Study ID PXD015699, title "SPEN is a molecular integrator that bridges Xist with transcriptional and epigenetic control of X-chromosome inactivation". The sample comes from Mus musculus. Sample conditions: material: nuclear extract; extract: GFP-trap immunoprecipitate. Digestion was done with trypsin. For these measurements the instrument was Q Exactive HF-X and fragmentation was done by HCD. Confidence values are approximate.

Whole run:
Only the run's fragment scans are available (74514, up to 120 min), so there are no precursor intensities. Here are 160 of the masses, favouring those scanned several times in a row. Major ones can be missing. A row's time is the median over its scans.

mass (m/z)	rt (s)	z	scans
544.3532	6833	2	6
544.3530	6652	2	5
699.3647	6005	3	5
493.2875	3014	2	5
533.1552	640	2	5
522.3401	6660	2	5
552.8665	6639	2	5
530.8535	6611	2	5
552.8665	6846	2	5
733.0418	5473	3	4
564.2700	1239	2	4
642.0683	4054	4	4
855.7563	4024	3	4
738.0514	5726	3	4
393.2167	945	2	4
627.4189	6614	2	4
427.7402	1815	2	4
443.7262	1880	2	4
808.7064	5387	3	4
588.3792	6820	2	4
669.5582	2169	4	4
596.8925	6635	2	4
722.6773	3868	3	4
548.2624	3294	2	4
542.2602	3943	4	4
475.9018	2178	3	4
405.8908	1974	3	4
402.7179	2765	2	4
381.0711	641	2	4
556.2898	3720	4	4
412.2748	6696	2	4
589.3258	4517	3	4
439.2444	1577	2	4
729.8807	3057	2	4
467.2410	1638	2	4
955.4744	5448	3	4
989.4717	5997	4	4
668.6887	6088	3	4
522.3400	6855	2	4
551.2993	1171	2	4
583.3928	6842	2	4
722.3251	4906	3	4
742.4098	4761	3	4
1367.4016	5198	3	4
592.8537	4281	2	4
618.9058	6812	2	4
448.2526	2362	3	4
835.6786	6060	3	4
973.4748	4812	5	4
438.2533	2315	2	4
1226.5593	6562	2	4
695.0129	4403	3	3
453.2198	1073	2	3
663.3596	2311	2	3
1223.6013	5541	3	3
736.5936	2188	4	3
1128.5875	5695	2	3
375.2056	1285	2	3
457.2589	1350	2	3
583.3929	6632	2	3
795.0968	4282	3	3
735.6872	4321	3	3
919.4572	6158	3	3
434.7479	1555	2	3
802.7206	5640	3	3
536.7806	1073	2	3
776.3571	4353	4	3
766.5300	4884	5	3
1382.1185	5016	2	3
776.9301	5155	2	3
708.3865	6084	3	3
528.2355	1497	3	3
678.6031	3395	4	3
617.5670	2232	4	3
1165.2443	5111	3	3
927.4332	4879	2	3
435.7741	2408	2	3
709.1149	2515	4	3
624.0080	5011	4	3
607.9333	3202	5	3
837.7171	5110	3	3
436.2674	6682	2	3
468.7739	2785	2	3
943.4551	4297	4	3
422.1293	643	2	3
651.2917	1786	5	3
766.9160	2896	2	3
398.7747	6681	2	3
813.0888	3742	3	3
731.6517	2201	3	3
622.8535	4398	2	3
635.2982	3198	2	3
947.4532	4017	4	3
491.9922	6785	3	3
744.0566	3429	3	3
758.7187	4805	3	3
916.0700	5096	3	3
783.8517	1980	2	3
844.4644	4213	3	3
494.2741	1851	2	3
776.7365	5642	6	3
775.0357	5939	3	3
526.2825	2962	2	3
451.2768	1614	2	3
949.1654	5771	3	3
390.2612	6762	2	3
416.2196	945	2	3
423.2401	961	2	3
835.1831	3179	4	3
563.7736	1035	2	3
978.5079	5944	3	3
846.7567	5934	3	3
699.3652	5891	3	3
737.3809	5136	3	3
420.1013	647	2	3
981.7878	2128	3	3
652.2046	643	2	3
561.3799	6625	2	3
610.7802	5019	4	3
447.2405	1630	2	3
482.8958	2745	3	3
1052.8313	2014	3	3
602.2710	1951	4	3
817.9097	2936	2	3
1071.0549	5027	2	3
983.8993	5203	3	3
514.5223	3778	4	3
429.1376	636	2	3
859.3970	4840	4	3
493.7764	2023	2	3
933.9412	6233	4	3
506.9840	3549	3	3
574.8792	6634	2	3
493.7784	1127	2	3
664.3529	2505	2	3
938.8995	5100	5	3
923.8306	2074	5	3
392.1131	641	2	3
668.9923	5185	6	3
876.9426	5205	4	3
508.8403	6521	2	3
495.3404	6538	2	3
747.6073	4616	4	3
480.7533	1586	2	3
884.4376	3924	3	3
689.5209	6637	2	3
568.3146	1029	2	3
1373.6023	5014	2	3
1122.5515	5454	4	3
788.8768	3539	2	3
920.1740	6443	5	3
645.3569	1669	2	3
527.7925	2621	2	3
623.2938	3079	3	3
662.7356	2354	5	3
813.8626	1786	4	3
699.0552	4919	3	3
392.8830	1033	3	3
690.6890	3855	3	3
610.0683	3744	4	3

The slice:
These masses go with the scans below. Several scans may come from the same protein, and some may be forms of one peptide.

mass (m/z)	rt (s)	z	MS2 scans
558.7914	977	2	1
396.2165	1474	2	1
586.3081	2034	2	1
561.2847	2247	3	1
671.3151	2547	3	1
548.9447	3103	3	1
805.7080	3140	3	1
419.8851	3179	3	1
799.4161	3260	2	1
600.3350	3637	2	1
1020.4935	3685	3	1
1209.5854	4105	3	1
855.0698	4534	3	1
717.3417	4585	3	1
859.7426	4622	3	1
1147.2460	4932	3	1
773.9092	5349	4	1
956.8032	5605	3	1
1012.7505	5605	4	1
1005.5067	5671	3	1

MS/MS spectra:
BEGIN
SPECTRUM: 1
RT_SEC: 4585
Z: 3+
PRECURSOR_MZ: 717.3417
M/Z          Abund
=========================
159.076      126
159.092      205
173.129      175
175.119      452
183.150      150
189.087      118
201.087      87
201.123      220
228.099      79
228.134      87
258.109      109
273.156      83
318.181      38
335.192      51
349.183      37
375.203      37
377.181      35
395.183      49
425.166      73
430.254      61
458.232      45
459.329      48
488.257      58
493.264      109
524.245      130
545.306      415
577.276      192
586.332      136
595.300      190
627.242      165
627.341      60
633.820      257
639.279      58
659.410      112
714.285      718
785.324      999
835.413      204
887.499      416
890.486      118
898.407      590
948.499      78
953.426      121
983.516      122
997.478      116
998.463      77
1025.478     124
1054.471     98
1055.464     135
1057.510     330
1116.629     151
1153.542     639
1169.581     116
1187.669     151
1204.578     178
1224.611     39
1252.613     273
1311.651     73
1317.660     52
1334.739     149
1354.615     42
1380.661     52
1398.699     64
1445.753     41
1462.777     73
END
Sequence: VTWAHPEFGQVLASCSFDR
Reliability: very high, 99%
Close rivals: nothing close
Peak assignments: 159.08 -> AS internal | 159.09 -> W immonium | 173.13 -> a2 | 175.12 -> y1 | 201.12 -> b2 | 228.13 -> QV internal | 395.18 -> WAH internal | 458.23 -> b4 | 524.25 -> y4 | 577.28 -> b10++ | 595.30 -> b5 | 714.29 -> y6 | 785.32 -> y7 | 898.41 -> y8 | 997.48 -> y9 | 1025.48 -> b9 | 1153.54 -> b10 | 1224.61 -> a11 | 1252.61 -> b11

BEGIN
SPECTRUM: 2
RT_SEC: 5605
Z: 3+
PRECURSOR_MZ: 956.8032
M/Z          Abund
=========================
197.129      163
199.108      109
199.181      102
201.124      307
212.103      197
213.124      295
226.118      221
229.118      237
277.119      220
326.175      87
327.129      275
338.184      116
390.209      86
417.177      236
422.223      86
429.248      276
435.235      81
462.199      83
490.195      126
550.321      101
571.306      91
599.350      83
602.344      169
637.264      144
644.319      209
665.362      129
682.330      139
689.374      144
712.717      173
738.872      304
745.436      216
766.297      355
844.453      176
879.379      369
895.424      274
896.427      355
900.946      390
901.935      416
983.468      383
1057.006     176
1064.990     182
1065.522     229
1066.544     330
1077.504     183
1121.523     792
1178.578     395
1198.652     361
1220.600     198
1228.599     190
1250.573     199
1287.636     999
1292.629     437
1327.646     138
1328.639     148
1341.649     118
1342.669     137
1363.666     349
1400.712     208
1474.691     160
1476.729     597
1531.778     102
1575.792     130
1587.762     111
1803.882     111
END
Sequence: EKDDASERGYVILPNDYFEIVEVPA
Reliability: high, 90%
Close rivals: nothing close
Peak assignments: 326.18 -> EVP internal | 327.13 -> PND internal | 490.20 -> PNDY internal | 637.26 -> PNDYF internal | 682.33 -> b12++ | 738.87 -> b13++ | 901.94 -> b16++ | 983.47 -> b17++ | 1057.01 -> b18++ | 1066.54 -> y9 | 1121.52 -> b19++ | 1250.57 -> b11 | 1341.65 -> b23++ | 1363.67 -> b12 | 1476.73 -> b13

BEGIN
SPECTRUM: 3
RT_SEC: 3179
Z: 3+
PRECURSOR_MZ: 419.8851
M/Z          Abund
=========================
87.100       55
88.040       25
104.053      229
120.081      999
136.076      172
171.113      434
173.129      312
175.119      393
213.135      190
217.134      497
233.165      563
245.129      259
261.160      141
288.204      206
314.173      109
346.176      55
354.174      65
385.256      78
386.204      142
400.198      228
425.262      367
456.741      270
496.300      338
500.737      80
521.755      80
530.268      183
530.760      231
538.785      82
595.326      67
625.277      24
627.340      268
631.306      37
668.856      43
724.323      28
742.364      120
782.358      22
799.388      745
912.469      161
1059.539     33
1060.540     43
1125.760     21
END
Sequence: TPFLGDMAHIR
Reliability: very high, 99%
Close rivals: nothing close
Peak assignments: 88.04 -> D immonium | 104.05 -> M immonium | 120.08 -> F immonium | 171.11 -> a2 | 175.12 -> y1 | 213.14 -> y3++ | 217.13 -> PF-CO internal | 233.17 -> FL-CO internal | 245.13 -> PF internal | 261.16 -> FL internal | 288.20 -> y2 | 314.17 -> y5++ | 346.18 -> b3 | 386.20 -> y10+++ | 400.20 -> y7++ | 425.26 -> y3 | 456.74 -> y8++ | 496.30 -> y4 | 521.76 -> y9-NH3++ | 530.27 -> y9++ | 627.34 -> y5 | 631.31 -> b6 | 742.36 -> y6 | 782.36 -> y7-NH3 | 799.39 -> y7 | 912.47 -> y8 | 1059.54 -> y9 | 1060.54 -> y9 isotope

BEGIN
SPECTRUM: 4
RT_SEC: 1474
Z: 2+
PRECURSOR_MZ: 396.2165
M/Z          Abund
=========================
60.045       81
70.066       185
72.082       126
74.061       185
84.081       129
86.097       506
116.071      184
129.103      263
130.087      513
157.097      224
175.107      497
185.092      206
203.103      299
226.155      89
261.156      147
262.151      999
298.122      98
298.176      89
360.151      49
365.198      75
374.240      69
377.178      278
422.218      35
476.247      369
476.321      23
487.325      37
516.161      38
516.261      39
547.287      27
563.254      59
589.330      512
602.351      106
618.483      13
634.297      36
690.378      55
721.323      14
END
Sequence: TTLVDSR
Reliability: very high, 99%
Close rivals: nothing close
Peak assignments: 60.05 -> S immonium | 72.08 -> V immonium | 74.06 -> a1 | 86.10 -> L/I immonium | 175.11 -> a2 | 185.09 -> b2-H2O | 203.10 -> b2 | 262.15 -> y2 | 298.18 -> b3-H2O | 360.15 -> y3-NH3 | 377.18 -> y3 | 476.25 -> y4 | 589.33 -> y5 | 690.38 -> y6

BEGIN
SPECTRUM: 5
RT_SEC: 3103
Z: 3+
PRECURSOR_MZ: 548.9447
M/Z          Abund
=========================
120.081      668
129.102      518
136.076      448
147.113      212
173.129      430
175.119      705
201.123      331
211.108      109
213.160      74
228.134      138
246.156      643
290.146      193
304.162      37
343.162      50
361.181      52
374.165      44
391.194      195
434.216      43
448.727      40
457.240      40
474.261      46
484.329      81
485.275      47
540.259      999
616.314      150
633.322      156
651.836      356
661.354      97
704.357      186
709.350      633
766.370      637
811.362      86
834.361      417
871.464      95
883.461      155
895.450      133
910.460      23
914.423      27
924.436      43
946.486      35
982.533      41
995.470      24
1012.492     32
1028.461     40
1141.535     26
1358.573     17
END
Sequence: LNDAERELAEISER
Reliability: very high, 99%
Close rivals: nothing close
Peak assignments: 175.12 -> y1 | 211.11 -> b2-NH3 | 228.13 -> b2 | 304.16 -> y2 | 343.16 -> b3 | 374.17 -> y3-NH3 | 391.19 -> y3 | 616.31 -> y10++ | 633.32 -> y5 | 651.84 -> y11++ | 704.36 -> y6 | 709.35 -> y12++ | 766.37 -> y13++ | 811.36 -> b7-NH3 | 924.44 -> b8-NH3 | 946.49 -> y8 | 995.47 -> b9-NH3 | 1141.54 -> b10

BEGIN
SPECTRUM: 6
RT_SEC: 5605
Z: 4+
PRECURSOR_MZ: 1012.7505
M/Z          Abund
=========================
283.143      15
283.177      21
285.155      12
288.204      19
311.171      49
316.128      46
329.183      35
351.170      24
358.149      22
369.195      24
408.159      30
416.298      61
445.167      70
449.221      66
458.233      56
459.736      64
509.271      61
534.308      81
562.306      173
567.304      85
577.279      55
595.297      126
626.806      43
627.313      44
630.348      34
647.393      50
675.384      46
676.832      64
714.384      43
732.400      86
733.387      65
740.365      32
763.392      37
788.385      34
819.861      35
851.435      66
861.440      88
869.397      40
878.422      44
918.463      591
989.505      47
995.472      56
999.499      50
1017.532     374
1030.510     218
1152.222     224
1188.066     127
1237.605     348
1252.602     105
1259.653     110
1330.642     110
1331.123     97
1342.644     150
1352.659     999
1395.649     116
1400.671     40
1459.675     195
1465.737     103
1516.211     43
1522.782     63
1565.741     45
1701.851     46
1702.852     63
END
Relative to scan 1, the neutral mass is about 1897.97 Da heavier. The peaks in common include scan 1's b4, b5, b10++ and b11.
Sequence: VTWAHPEFGQVLASCSFDRTAAVWEEIVGESNDKLR
Reliability: high, 90%
Close rivals: nothing close
Peak assignments: 285.16 -> GQV internal | 288.20 -> y2 | 316.13 -> WE internal | 369.20 -> b3-H2O | 416.30 -> y3 | 458.23 -> b4 | 459.74 -> y8++ | 509.27 -> y9++ | 567.30 -> a5 | 577.28 -> b10++ | 595.30 -> b5 | 626.81 -> b11++ | 627.31 -> b11++ isotope | 714.38 -> y6-H2O | 732.40 -> y6 | 861.44 -> y7 | 918.46 -> y8 | 1017.53 -> y9 | 1188.07 -> b22++ | 1237.61 -> b23++ | 1252.60 -> b11 | 1259.65 -> y11 | 1330.64 -> b24++ | 1459.68 -> b26++ | 1516.21 -> b27++ | 1565.74 -> b28++

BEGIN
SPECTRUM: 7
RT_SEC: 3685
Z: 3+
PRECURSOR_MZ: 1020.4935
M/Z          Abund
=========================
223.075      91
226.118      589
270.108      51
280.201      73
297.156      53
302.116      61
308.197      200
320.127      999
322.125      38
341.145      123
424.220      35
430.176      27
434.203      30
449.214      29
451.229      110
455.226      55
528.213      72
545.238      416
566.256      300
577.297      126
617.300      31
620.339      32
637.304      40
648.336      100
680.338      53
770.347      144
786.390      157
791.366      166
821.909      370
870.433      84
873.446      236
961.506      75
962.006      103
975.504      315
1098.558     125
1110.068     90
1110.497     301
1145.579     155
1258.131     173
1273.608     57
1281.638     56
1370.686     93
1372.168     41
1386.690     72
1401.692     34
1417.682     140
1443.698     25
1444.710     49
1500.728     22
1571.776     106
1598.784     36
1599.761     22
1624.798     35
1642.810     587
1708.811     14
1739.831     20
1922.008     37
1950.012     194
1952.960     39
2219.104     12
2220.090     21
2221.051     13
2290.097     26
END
Sequence: TPAQLAGHMQTHLGGAAPPIPGDAPQPQPTC
Reliability: high, 90%
Close rivals: nothing close
Peak assignments: 223.08 -> y2 | 226.12 -> PQ internal | 270.11 -> PGD internal | 297.16 -> PAQ internal | 302.12 -> y3-H2O | 308.20 -> PPI internal | 320.13 -> y3 | 341.15 -> PGDA internal | 424.22 -> PQPT internal | 430.18 -> y4-H2O | 451.23 -> PQPQ internal | 528.21 -> y5-NH3 | 545.24 -> y5 | 566.26 -> PGDAPQ internal | 577.30 -> PPIPGD internal | 637.30 -> b12++ | 770.35 -> y7 | 786.39 -> b16++ | 821.91 -> b17++ | 870.43 -> b18++ | 975.50 -> b20++ | 1110.07 -> b23++ | 1110.50 -> y11 | 1145.58 -> b24++ | 1258.13 -> b26++ | 1273.61 -> b12 | 1370.69 -> b28++ | 1386.69 -> b13 | 1417.68 -> y14 | 1443.70 -> b14 | 1500.73 -> b15 | 1571.78 -> b16 | 1598.78 -> y17-H2O | 1599.76 -> y17-NH3 | 1624.80 -> b17-H2O | 1642.81 -> b17 | 1922.01 -> a20 | 1950.01 -> b20 | 2219.10 -> b23 | 2220.09 -> b23 isotope

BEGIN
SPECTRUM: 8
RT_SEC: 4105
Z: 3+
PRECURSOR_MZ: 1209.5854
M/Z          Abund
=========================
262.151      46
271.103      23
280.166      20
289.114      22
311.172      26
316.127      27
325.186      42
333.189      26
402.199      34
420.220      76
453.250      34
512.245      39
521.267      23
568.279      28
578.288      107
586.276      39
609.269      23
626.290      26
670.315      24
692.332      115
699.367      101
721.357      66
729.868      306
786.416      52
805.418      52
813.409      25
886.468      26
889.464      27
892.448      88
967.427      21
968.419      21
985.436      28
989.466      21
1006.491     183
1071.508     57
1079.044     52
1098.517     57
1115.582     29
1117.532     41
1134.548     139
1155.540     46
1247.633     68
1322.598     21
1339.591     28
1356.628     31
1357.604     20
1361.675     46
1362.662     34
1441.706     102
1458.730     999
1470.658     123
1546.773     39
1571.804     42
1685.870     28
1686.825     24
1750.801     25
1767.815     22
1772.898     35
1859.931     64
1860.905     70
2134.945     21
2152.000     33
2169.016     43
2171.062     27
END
Sequence: GNGSPVNGSSQLGNSNPSLSSNIPNLQNSLNGTSASR
Reliability: very high, 99%
Close rivals: nothing close
Peak assignments: 262.15 -> y2 | 271.10 -> SSN-H2O internal | 289.11 -> SSN internal | 311.17 -> PVN internal | 316.13 -> b4 | 325.19 -> NIP internal | 333.19 -> y3 | 402.20 -> LSSN internal | 420.22 -> y4 | 512.25 -> b6 | 521.27 -> y5 | 578.29 -> y6 | 609.27 -> b7-NH3 | 626.29 -> b7 | 692.33 -> y7 | 721.36 -> y14-NH3++ | 729.87 -> y14++ | 786.42 -> y15++ | 805.42 -> y8 | 892.45 -> y9 | 967.43 -> b11-H2O | 985.44 -> b11 | 989.47 -> y10-NH3 | 1006.49 -> y10 | 1079.04 -> y21++ | 1098.52 -> b12 | 1117.53 -> y11-NH3 | 1134.55 -> y11 | 1155.54 -> b13 | 1247.63 -> y12 | 1339.59 -> b15-NH3 | 1361.68 -> y13 | 1441.71 -> y14-NH3 | 1458.73 -> y14 | 1470.66 -> b16 | 1571.80 -> y15 | 1685.87 -> y16 | 1750.80 -> b19-NH3 | 1767.82 -> b19 | 1772.90 -> y17 | 1859.93 -> y18 | 2152.00 -> b23-NH3 | 2169.02 -> b23

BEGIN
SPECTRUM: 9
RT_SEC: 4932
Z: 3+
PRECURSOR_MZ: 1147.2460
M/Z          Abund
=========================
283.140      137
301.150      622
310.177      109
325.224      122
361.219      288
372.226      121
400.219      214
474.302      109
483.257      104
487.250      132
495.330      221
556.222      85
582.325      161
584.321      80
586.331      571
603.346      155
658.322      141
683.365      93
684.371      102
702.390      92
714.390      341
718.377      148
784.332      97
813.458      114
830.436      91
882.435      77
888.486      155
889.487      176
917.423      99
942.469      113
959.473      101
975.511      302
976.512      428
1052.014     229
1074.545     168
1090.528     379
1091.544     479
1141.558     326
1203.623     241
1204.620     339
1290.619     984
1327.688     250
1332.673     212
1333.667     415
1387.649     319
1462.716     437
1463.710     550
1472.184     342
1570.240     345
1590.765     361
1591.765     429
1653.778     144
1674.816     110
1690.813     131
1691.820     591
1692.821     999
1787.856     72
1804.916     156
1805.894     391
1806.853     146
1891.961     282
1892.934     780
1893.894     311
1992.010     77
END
Sequence: GLKPVPDDEVIDLYGGTQHIPLYQMSGFYGK via the M+2 peak
Reliability: low, 50%
Close rivals: nothing close
Peak assignments: 325.22 -> KPV internal | 495.33 -> b5 | 556.22 -> PDDEV internal | 582.33 -> b11++ | 658.32 -> y6 | 917.42 -> y8 | 942.47 -> y17++ | 1074.55 -> b20++ | 1290.62 -> y11 | 1462.72 -> b27++ | 1463.71 -> y26-NH3++ | 1472.18 -> y26++ | 1570.24 -> y28++

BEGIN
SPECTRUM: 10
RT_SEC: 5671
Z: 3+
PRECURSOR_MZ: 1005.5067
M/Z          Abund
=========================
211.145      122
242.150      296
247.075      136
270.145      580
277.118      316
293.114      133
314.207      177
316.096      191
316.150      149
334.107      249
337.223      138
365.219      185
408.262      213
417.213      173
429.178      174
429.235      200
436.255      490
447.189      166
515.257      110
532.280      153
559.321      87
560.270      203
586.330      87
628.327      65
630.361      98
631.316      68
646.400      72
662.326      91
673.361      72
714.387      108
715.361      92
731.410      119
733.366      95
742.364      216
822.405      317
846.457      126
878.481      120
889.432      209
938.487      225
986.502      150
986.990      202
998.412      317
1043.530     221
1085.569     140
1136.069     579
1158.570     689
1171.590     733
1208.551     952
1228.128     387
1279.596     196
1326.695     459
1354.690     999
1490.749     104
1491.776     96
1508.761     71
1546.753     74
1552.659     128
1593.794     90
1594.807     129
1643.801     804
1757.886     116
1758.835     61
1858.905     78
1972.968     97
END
Sequence: MDSLLIAGQINTYCQN[Deamidated]IKEFTAQNLGK
Reliability: moderate, 75%
Close rivals: MDSLLIAGQINTYCQ[Deamidated]NIKEFTAQNLGK (very low, 25%)
Peak assignments for the leading candidate: 242.15 -> IAG internal | 247.08 -> b2 | 314.21 -> SLL internal | 316.10 -> b3-H2O | 334.11 -> b3 | 429.18 -> b4-H2O | 429.24 -> DSLL internal | 447.19 -> b4 | 532.28 -> a5 | 559.32 -> y5 | 560.27 -> b5 | 630.36 -> y6 | 673.36 -> b6 | 714.39 -> y7-NH3 | 731.41 -> y7 | 878.48 -> y8 | 986.99 -> y17++ | 1043.53 -> y18++ | 1136.07 -> y20++ | 1171.59 -> y21++ | 1228.13 -> y22++ | 1491.78 -> y13 | 1594.81 -> y14 | 1757.89 -> y15 | 1858.91 -> y16 | 1972.97 -> y17

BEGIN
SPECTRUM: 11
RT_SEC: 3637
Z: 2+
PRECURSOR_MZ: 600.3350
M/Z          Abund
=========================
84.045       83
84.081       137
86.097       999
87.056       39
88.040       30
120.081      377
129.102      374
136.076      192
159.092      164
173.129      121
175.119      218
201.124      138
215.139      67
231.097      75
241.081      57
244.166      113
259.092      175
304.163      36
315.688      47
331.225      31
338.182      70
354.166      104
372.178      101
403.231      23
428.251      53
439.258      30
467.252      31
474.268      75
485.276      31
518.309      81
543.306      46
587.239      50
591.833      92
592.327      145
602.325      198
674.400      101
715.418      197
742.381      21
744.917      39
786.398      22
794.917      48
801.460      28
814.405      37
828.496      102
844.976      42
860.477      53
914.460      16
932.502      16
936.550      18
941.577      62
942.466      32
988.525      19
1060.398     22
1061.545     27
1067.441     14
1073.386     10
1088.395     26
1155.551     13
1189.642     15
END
Sequence: EELLIQAVER
Reliability: very high, 99%
Close rivals: nothing close
Peak assignments: 84.05 -> E-H2O immonium | 86.10 -> L/I immonium | 175.12 -> y1 | 231.10 -> a2 | 241.08 -> b2-H2O | 259.09 -> b2 | 304.16 -> y2 | 354.17 -> b3-H2O | 372.18 -> b3 | 403.23 -> y3 | 467.25 -> b4-H2O | 474.27 -> y4 | 591.83 -> precursor-NH3++ | 602.33 -> y5 | 715.42 -> y6 | 828.50 -> y7 | 941.58 -> y8

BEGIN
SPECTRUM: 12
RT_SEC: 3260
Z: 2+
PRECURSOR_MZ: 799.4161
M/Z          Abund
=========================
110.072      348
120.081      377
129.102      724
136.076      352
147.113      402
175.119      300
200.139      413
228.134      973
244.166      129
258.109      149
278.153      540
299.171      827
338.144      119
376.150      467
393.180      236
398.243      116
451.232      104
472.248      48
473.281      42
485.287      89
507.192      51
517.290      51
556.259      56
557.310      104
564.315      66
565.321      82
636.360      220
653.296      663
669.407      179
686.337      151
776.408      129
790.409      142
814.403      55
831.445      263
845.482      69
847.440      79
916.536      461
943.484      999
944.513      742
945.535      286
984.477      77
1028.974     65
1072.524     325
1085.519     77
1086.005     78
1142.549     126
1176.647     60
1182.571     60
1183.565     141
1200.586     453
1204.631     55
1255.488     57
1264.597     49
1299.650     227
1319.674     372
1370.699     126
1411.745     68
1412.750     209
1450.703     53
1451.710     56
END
Sequence: NLAVQEPASALEEAR
Reliability: moderate, 80%
Close rivals: nothing close
Peak assignments: 175.12 -> y1 | 200.14 -> a2 | 228.13 -> b2 | 299.17 -> b3 | 398.24 -> b4 | 472.25 -> y9++ | 790.41 -> precursor-H2O++ | 943.48 -> y9 | 1072.52 -> y10 | 1182.57 -> y11-H2O | 1183.57 -> y11-NH3 | 1200.59 -> y11 | 1299.65 -> y12 | 1370.70 -> y13

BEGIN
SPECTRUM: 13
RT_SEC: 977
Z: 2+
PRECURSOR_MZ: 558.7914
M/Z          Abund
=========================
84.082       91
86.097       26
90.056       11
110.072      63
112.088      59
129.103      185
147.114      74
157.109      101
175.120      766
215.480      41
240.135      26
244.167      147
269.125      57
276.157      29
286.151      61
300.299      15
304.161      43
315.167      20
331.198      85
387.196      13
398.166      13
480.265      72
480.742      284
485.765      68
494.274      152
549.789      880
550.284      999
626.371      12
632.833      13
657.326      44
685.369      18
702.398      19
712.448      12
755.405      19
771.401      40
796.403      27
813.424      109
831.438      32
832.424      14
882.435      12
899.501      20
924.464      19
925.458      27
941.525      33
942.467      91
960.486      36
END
Sequence: ERELERER
Reliability: low, 45%
Close rivals: ERERELER (low, 40%)
Peak assignments for the leading candidate: 86.10 -> L/I immonium | 112.09 -> R-NH3 immonium | 157.11 -> y1-H2O | 175.12 -> y1 | 269.13 -> b2-NH3 | 286.15 -> b2 | 304.16 -> y2 | 387.20 -> a3 | 398.17 -> b3-NH3 | 485.77 -> y7-NH3++ | 494.27 -> y7++ | 549.79 -> precursor-H2O++ | 550.28 -> precursor-NH3++ | 657.33 -> b5 | 685.37 -> y5-NH3 | 702.40 -> y5 | 796.40 -> b6-NH3 | 813.42 -> b6 | 831.44 -> y6 | 924.46 -> b7-H2O | 942.47 -> b7

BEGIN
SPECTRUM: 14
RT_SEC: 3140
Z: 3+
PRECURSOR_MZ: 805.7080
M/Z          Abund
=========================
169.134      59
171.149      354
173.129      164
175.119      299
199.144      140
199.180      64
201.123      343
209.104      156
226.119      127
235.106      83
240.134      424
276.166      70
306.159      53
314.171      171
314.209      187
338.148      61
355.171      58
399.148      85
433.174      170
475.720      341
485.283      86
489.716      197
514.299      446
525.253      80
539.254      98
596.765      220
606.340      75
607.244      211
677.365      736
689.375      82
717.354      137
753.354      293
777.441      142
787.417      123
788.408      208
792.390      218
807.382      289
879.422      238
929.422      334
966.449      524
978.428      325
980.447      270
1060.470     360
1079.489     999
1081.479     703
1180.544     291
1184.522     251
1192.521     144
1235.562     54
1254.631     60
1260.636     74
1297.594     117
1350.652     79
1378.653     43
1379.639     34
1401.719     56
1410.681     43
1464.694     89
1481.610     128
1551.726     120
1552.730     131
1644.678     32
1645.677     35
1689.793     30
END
Sequence: ASVPGEDAHSNGLVDSSDYPIER
Reliability: very high, 99%
Close rivals: nothing close
Peak assignments: 175.12 -> y1 | 209.10 -> AH internal | 240.13 -> b3-H2O | 399.15 -> PGED internal | 514.30 -> y4 | 607.24 -> PGEDAH internal | 677.37 -> y5 | 792.39 -> y6 | 879.42 -> y7 | 929.42 -> y17-NH3++ | 966.45 -> y8 | 1079.49 -> y20++ | 1081.48 -> y9 | 1180.54 -> y10 | 1235.56 -> b13 | 1350.65 -> y12 | 1464.69 -> y13 | 1551.73 -> y14 | 1552.73 -> y14 isotope

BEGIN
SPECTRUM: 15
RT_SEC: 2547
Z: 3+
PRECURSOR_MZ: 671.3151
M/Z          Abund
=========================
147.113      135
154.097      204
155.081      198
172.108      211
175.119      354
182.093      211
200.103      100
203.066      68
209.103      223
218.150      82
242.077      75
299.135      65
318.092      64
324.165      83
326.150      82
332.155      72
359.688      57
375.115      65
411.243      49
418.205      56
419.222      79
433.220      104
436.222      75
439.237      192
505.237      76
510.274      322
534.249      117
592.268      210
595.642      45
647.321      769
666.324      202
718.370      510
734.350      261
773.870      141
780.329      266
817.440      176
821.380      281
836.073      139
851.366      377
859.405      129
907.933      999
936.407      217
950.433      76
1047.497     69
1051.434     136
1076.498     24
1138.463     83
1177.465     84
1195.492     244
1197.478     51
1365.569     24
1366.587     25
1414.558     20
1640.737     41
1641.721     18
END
Sequence: AHPPMIAVGSDDSSPNSMAK
Reliability: very high, 99%
Close rivals: nothing close
Peak assignments: 147.11 -> y1 | 203.07 -> SD internal | 209.10 -> b2 | 218.15 -> y2 | 299.14 -> SPN internal | 318.09 -> SDD internal | 324.17 -> b6++ | 326.15 -> PPM internal | 359.69 -> b7++ | 375.12 -> GSDD internal | 436.22 -> y4 | 439.24 -> PPMI internal | 510.27 -> PPMIA internal | 534.25 -> b5 | 718.37 -> b7 | 734.35 -> y7 | 817.44 -> b8 | 821.38 -> y8 | 936.41 -> y9 | 1051.43 -> y10 | 1138.46 -> y11 | 1177.47 -> y12-H2O | 1195.49 -> y12

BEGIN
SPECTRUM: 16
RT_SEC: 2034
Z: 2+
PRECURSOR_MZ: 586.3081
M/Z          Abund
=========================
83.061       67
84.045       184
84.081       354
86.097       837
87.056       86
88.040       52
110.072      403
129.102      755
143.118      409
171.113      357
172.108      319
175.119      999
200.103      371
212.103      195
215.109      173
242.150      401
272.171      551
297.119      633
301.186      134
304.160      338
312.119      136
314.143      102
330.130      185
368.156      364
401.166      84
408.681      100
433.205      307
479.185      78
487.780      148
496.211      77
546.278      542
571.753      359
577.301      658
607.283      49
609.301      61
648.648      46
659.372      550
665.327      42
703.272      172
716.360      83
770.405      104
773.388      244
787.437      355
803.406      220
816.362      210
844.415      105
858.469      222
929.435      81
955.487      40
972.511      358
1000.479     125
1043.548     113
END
Sequence: QANAQLLEER
Reliability: very high, 99%
Close rivals: nothing close
Peak assignments: 84.05 -> E-H2O immonium | 86.10 -> L/I immonium | 87.06 -> N immonium | 172.11 -> a2 | 175.12 -> y1 | 200.10 -> b2 | 242.15 -> QL internal | 297.12 -> b3-NH3 | 304.16 -> y2 | 314.14 -> b3 | 368.16 -> b4-NH3 | 433.21 -> y3 | 496.21 -> b5-NH3 | 577.30 -> precursor-H2O++ | 609.30 -> b6-NH3 | 659.37 -> y5 | 770.41 -> y6-NH3 | 787.44 -> y6 | 858.47 -> y7 | 955.49 -> y8-NH3 | 972.51 -> y8 | 1043.55 -> y9

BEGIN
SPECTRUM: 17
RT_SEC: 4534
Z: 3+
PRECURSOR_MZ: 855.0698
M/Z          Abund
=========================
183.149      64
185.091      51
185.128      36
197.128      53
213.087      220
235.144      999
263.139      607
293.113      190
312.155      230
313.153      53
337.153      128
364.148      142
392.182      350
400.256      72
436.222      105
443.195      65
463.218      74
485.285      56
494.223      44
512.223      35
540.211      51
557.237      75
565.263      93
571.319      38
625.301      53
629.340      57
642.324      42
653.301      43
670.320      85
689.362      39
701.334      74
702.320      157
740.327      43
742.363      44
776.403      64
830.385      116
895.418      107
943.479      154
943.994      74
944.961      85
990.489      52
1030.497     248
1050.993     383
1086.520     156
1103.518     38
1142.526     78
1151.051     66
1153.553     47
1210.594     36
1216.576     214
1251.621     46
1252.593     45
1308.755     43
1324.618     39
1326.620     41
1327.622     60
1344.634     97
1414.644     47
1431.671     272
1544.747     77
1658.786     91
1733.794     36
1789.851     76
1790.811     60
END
Sequence: VYEAPDVMNLSQWSLQHEVSCK
Reliability: very high, 99%
Close rivals: nothing close
Peak assignments: 185.09 -> PD-CO internal | 213.09 -> PD internal | 235.14 -> a2 | 263.14 -> b2 | 293.11 -> YE internal | 312.16 -> PDV internal | 337.15 -> y3 | 364.15 -> YEA internal | 392.18 -> b3 | 436.22 -> y4 | 443.20 -> PDVM internal | 463.22 -> b4 | 557.24 -> PDVMN internal | 565.26 -> y5 | 670.32 -> PDVMNL internal | 702.32 -> y6 | 830.39 -> y7 | 895.42 -> y15++ | 943.48 -> y8 | 944.96 -> y16++ | 1030.50 -> y9 | 1050.99 -> y18++ | 1086.52 -> y19++ | 1142.53 -> y20-NH3++ | 1151.05 -> y20++ | 1216.58 -> y10 | 1326.62 -> y11-H2O | 1327.62 -> y11-NH3 | 1344.63 -> y11 | 1414.64 -> y12-NH3 | 1431.67 -> y12 | 1544.75 -> y13 | 1658.79 -> y14 | 1733.79 -> b15 | 1789.85 -> y15

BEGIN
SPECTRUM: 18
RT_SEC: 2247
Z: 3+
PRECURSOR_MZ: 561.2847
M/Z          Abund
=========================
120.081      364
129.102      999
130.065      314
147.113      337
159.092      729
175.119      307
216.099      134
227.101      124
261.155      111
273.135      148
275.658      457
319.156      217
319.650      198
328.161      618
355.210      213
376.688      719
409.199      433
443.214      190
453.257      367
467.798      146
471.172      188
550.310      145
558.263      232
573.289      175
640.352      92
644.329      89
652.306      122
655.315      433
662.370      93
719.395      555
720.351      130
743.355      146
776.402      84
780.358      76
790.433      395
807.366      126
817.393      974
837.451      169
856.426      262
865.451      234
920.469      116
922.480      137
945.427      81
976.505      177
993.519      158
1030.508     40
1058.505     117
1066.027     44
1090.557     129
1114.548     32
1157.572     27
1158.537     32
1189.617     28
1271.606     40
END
Sequence: QSRGEPPLPEEDLSK
Reliability: very high, 99%
Close rivals: nothing close
Peak assignments: 129.10 -> y1-H2O | 147.11 -> y1 | 216.10 -> b2 | 319.16 -> b6-H2O++ | 319.65 -> b6-NH3++ | 328.16 -> b6++ | 376.69 -> b7++ | 409.20 -> y7++ | 471.17 -> PEED internal | 558.26 -> b5 | 573.29 -> y5-H2O | 655.32 -> b6 | 817.39 -> y7 | 837.45 -> a8 | 865.45 -> b8

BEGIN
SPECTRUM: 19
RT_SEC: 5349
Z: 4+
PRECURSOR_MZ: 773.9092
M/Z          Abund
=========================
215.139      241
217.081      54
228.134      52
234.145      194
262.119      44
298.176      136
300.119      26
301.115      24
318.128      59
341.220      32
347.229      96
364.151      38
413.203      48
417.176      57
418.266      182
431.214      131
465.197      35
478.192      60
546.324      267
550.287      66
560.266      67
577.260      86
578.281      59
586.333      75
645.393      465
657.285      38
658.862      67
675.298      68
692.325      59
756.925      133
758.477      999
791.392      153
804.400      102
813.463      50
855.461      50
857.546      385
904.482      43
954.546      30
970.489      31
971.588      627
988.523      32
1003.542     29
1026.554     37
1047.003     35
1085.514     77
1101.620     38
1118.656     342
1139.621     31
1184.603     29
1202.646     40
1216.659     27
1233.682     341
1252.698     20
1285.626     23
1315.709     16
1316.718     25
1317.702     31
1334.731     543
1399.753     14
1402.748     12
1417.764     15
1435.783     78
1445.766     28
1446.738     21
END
Sequence: NIILEEGKEILVGDVGQTVDDPYTTFVK
Reliability: high, 90%
Close rivals: nothing close
Peak assignments: 228.13 -> b2 | 298.18 -> y5++ | 341.22 -> b3 | 855.46 -> y7 | 904.48 -> b17++ | 970.49 -> y8 | 1026.55 -> b9 | 1085.51 -> y9 | 1139.62 -> b10 | 1184.60 -> y10 | 1252.70 -> b11 | 1285.63 -> y11 | 1334.73 -> b12-NH3

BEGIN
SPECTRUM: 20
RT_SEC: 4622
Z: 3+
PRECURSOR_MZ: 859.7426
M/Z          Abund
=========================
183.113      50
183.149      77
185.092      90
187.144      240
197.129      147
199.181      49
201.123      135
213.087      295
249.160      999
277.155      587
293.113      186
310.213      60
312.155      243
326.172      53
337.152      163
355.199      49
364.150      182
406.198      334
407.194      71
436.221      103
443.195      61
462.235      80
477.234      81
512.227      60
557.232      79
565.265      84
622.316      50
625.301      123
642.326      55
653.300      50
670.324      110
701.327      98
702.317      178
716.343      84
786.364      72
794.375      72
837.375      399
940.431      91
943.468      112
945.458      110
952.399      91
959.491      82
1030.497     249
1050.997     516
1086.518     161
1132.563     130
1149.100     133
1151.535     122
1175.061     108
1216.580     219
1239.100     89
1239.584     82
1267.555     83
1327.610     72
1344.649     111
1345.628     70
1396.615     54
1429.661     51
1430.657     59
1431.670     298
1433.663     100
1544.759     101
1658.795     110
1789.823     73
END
Sequence: unassigned

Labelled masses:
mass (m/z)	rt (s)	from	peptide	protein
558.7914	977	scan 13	ERELERER (only a guess)	-
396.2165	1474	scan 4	TTLVDSR	Seh1l
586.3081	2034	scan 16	QANAQLLEER	Mad1l1
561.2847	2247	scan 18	QSRGEPPLPEEDLSK	Eif3h
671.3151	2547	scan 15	AHPPMIAVGSDDSSPNSMAK	Seh1l
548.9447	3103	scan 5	LNDAERELAEISER	Slc4a1ap
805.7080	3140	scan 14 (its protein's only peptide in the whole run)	ASVPGEDAHSNGLVDSSDYPIER	Gzf1 (rests on one peptide)
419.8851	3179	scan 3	TPFLGDMAHIR	Nt5dc2
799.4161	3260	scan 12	NLAVQEPASALEEAR (uncertain)	Orc1, if the peptide is right
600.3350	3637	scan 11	EELLIQAVER	Esf1
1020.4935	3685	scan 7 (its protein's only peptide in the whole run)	TPAQLAGHMQTHLGGAAPPIPGDAPQPQPTC	Maz (rests on one peptide)
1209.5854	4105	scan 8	GNGSPVNGSSQLGNSNPSLSSNIPNLQNSLNGTSASR	Seh1l
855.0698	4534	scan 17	VYEAPDVMNLSQWSLQHEVSCK	Seh1l
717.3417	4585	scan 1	VTWAHPEFGQVLASCSFDR	Seh1l
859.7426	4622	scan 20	unknown	-
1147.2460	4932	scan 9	GLKPVPDDEVIDLYGGTQHIPLYQMSGFYGK via the M+2 peak (only a guess)	Nt5dc2, if the peptide is right
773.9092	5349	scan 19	NIILEEGKEILVGDVGQTVDDPYTTFVK	Cfl1
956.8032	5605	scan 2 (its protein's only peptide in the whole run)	EKDDASERGYVILPNDYFEIVEVPA	Thap1 (rests on one peptide)
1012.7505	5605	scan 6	VTWAHPEFGQVLASCSFDRTAAVWEEIVGESNDKLR	Seh1l
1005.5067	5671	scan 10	MDSLLIAGQINTYCQN[Deamidated]IKEFTAQNLGK (site uncertain)	Eif3h

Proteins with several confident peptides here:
- Scans 1, 4, 6, 8, 15 and 17: 6 peptides of Nucleoporin SEH1 (Seh1l, Q8R2U0). These scans cover residues 63-98, 107-113, 141-162, 177-196 and 321-357 of its 360 residues.
- Scans 10 and 18: 2 peptides of Eukaryotic translation initiation factor 3 subunit H (Eif3h, Q91WK2). These scans cover residues 289-303 and 314-340 of its 352 residues.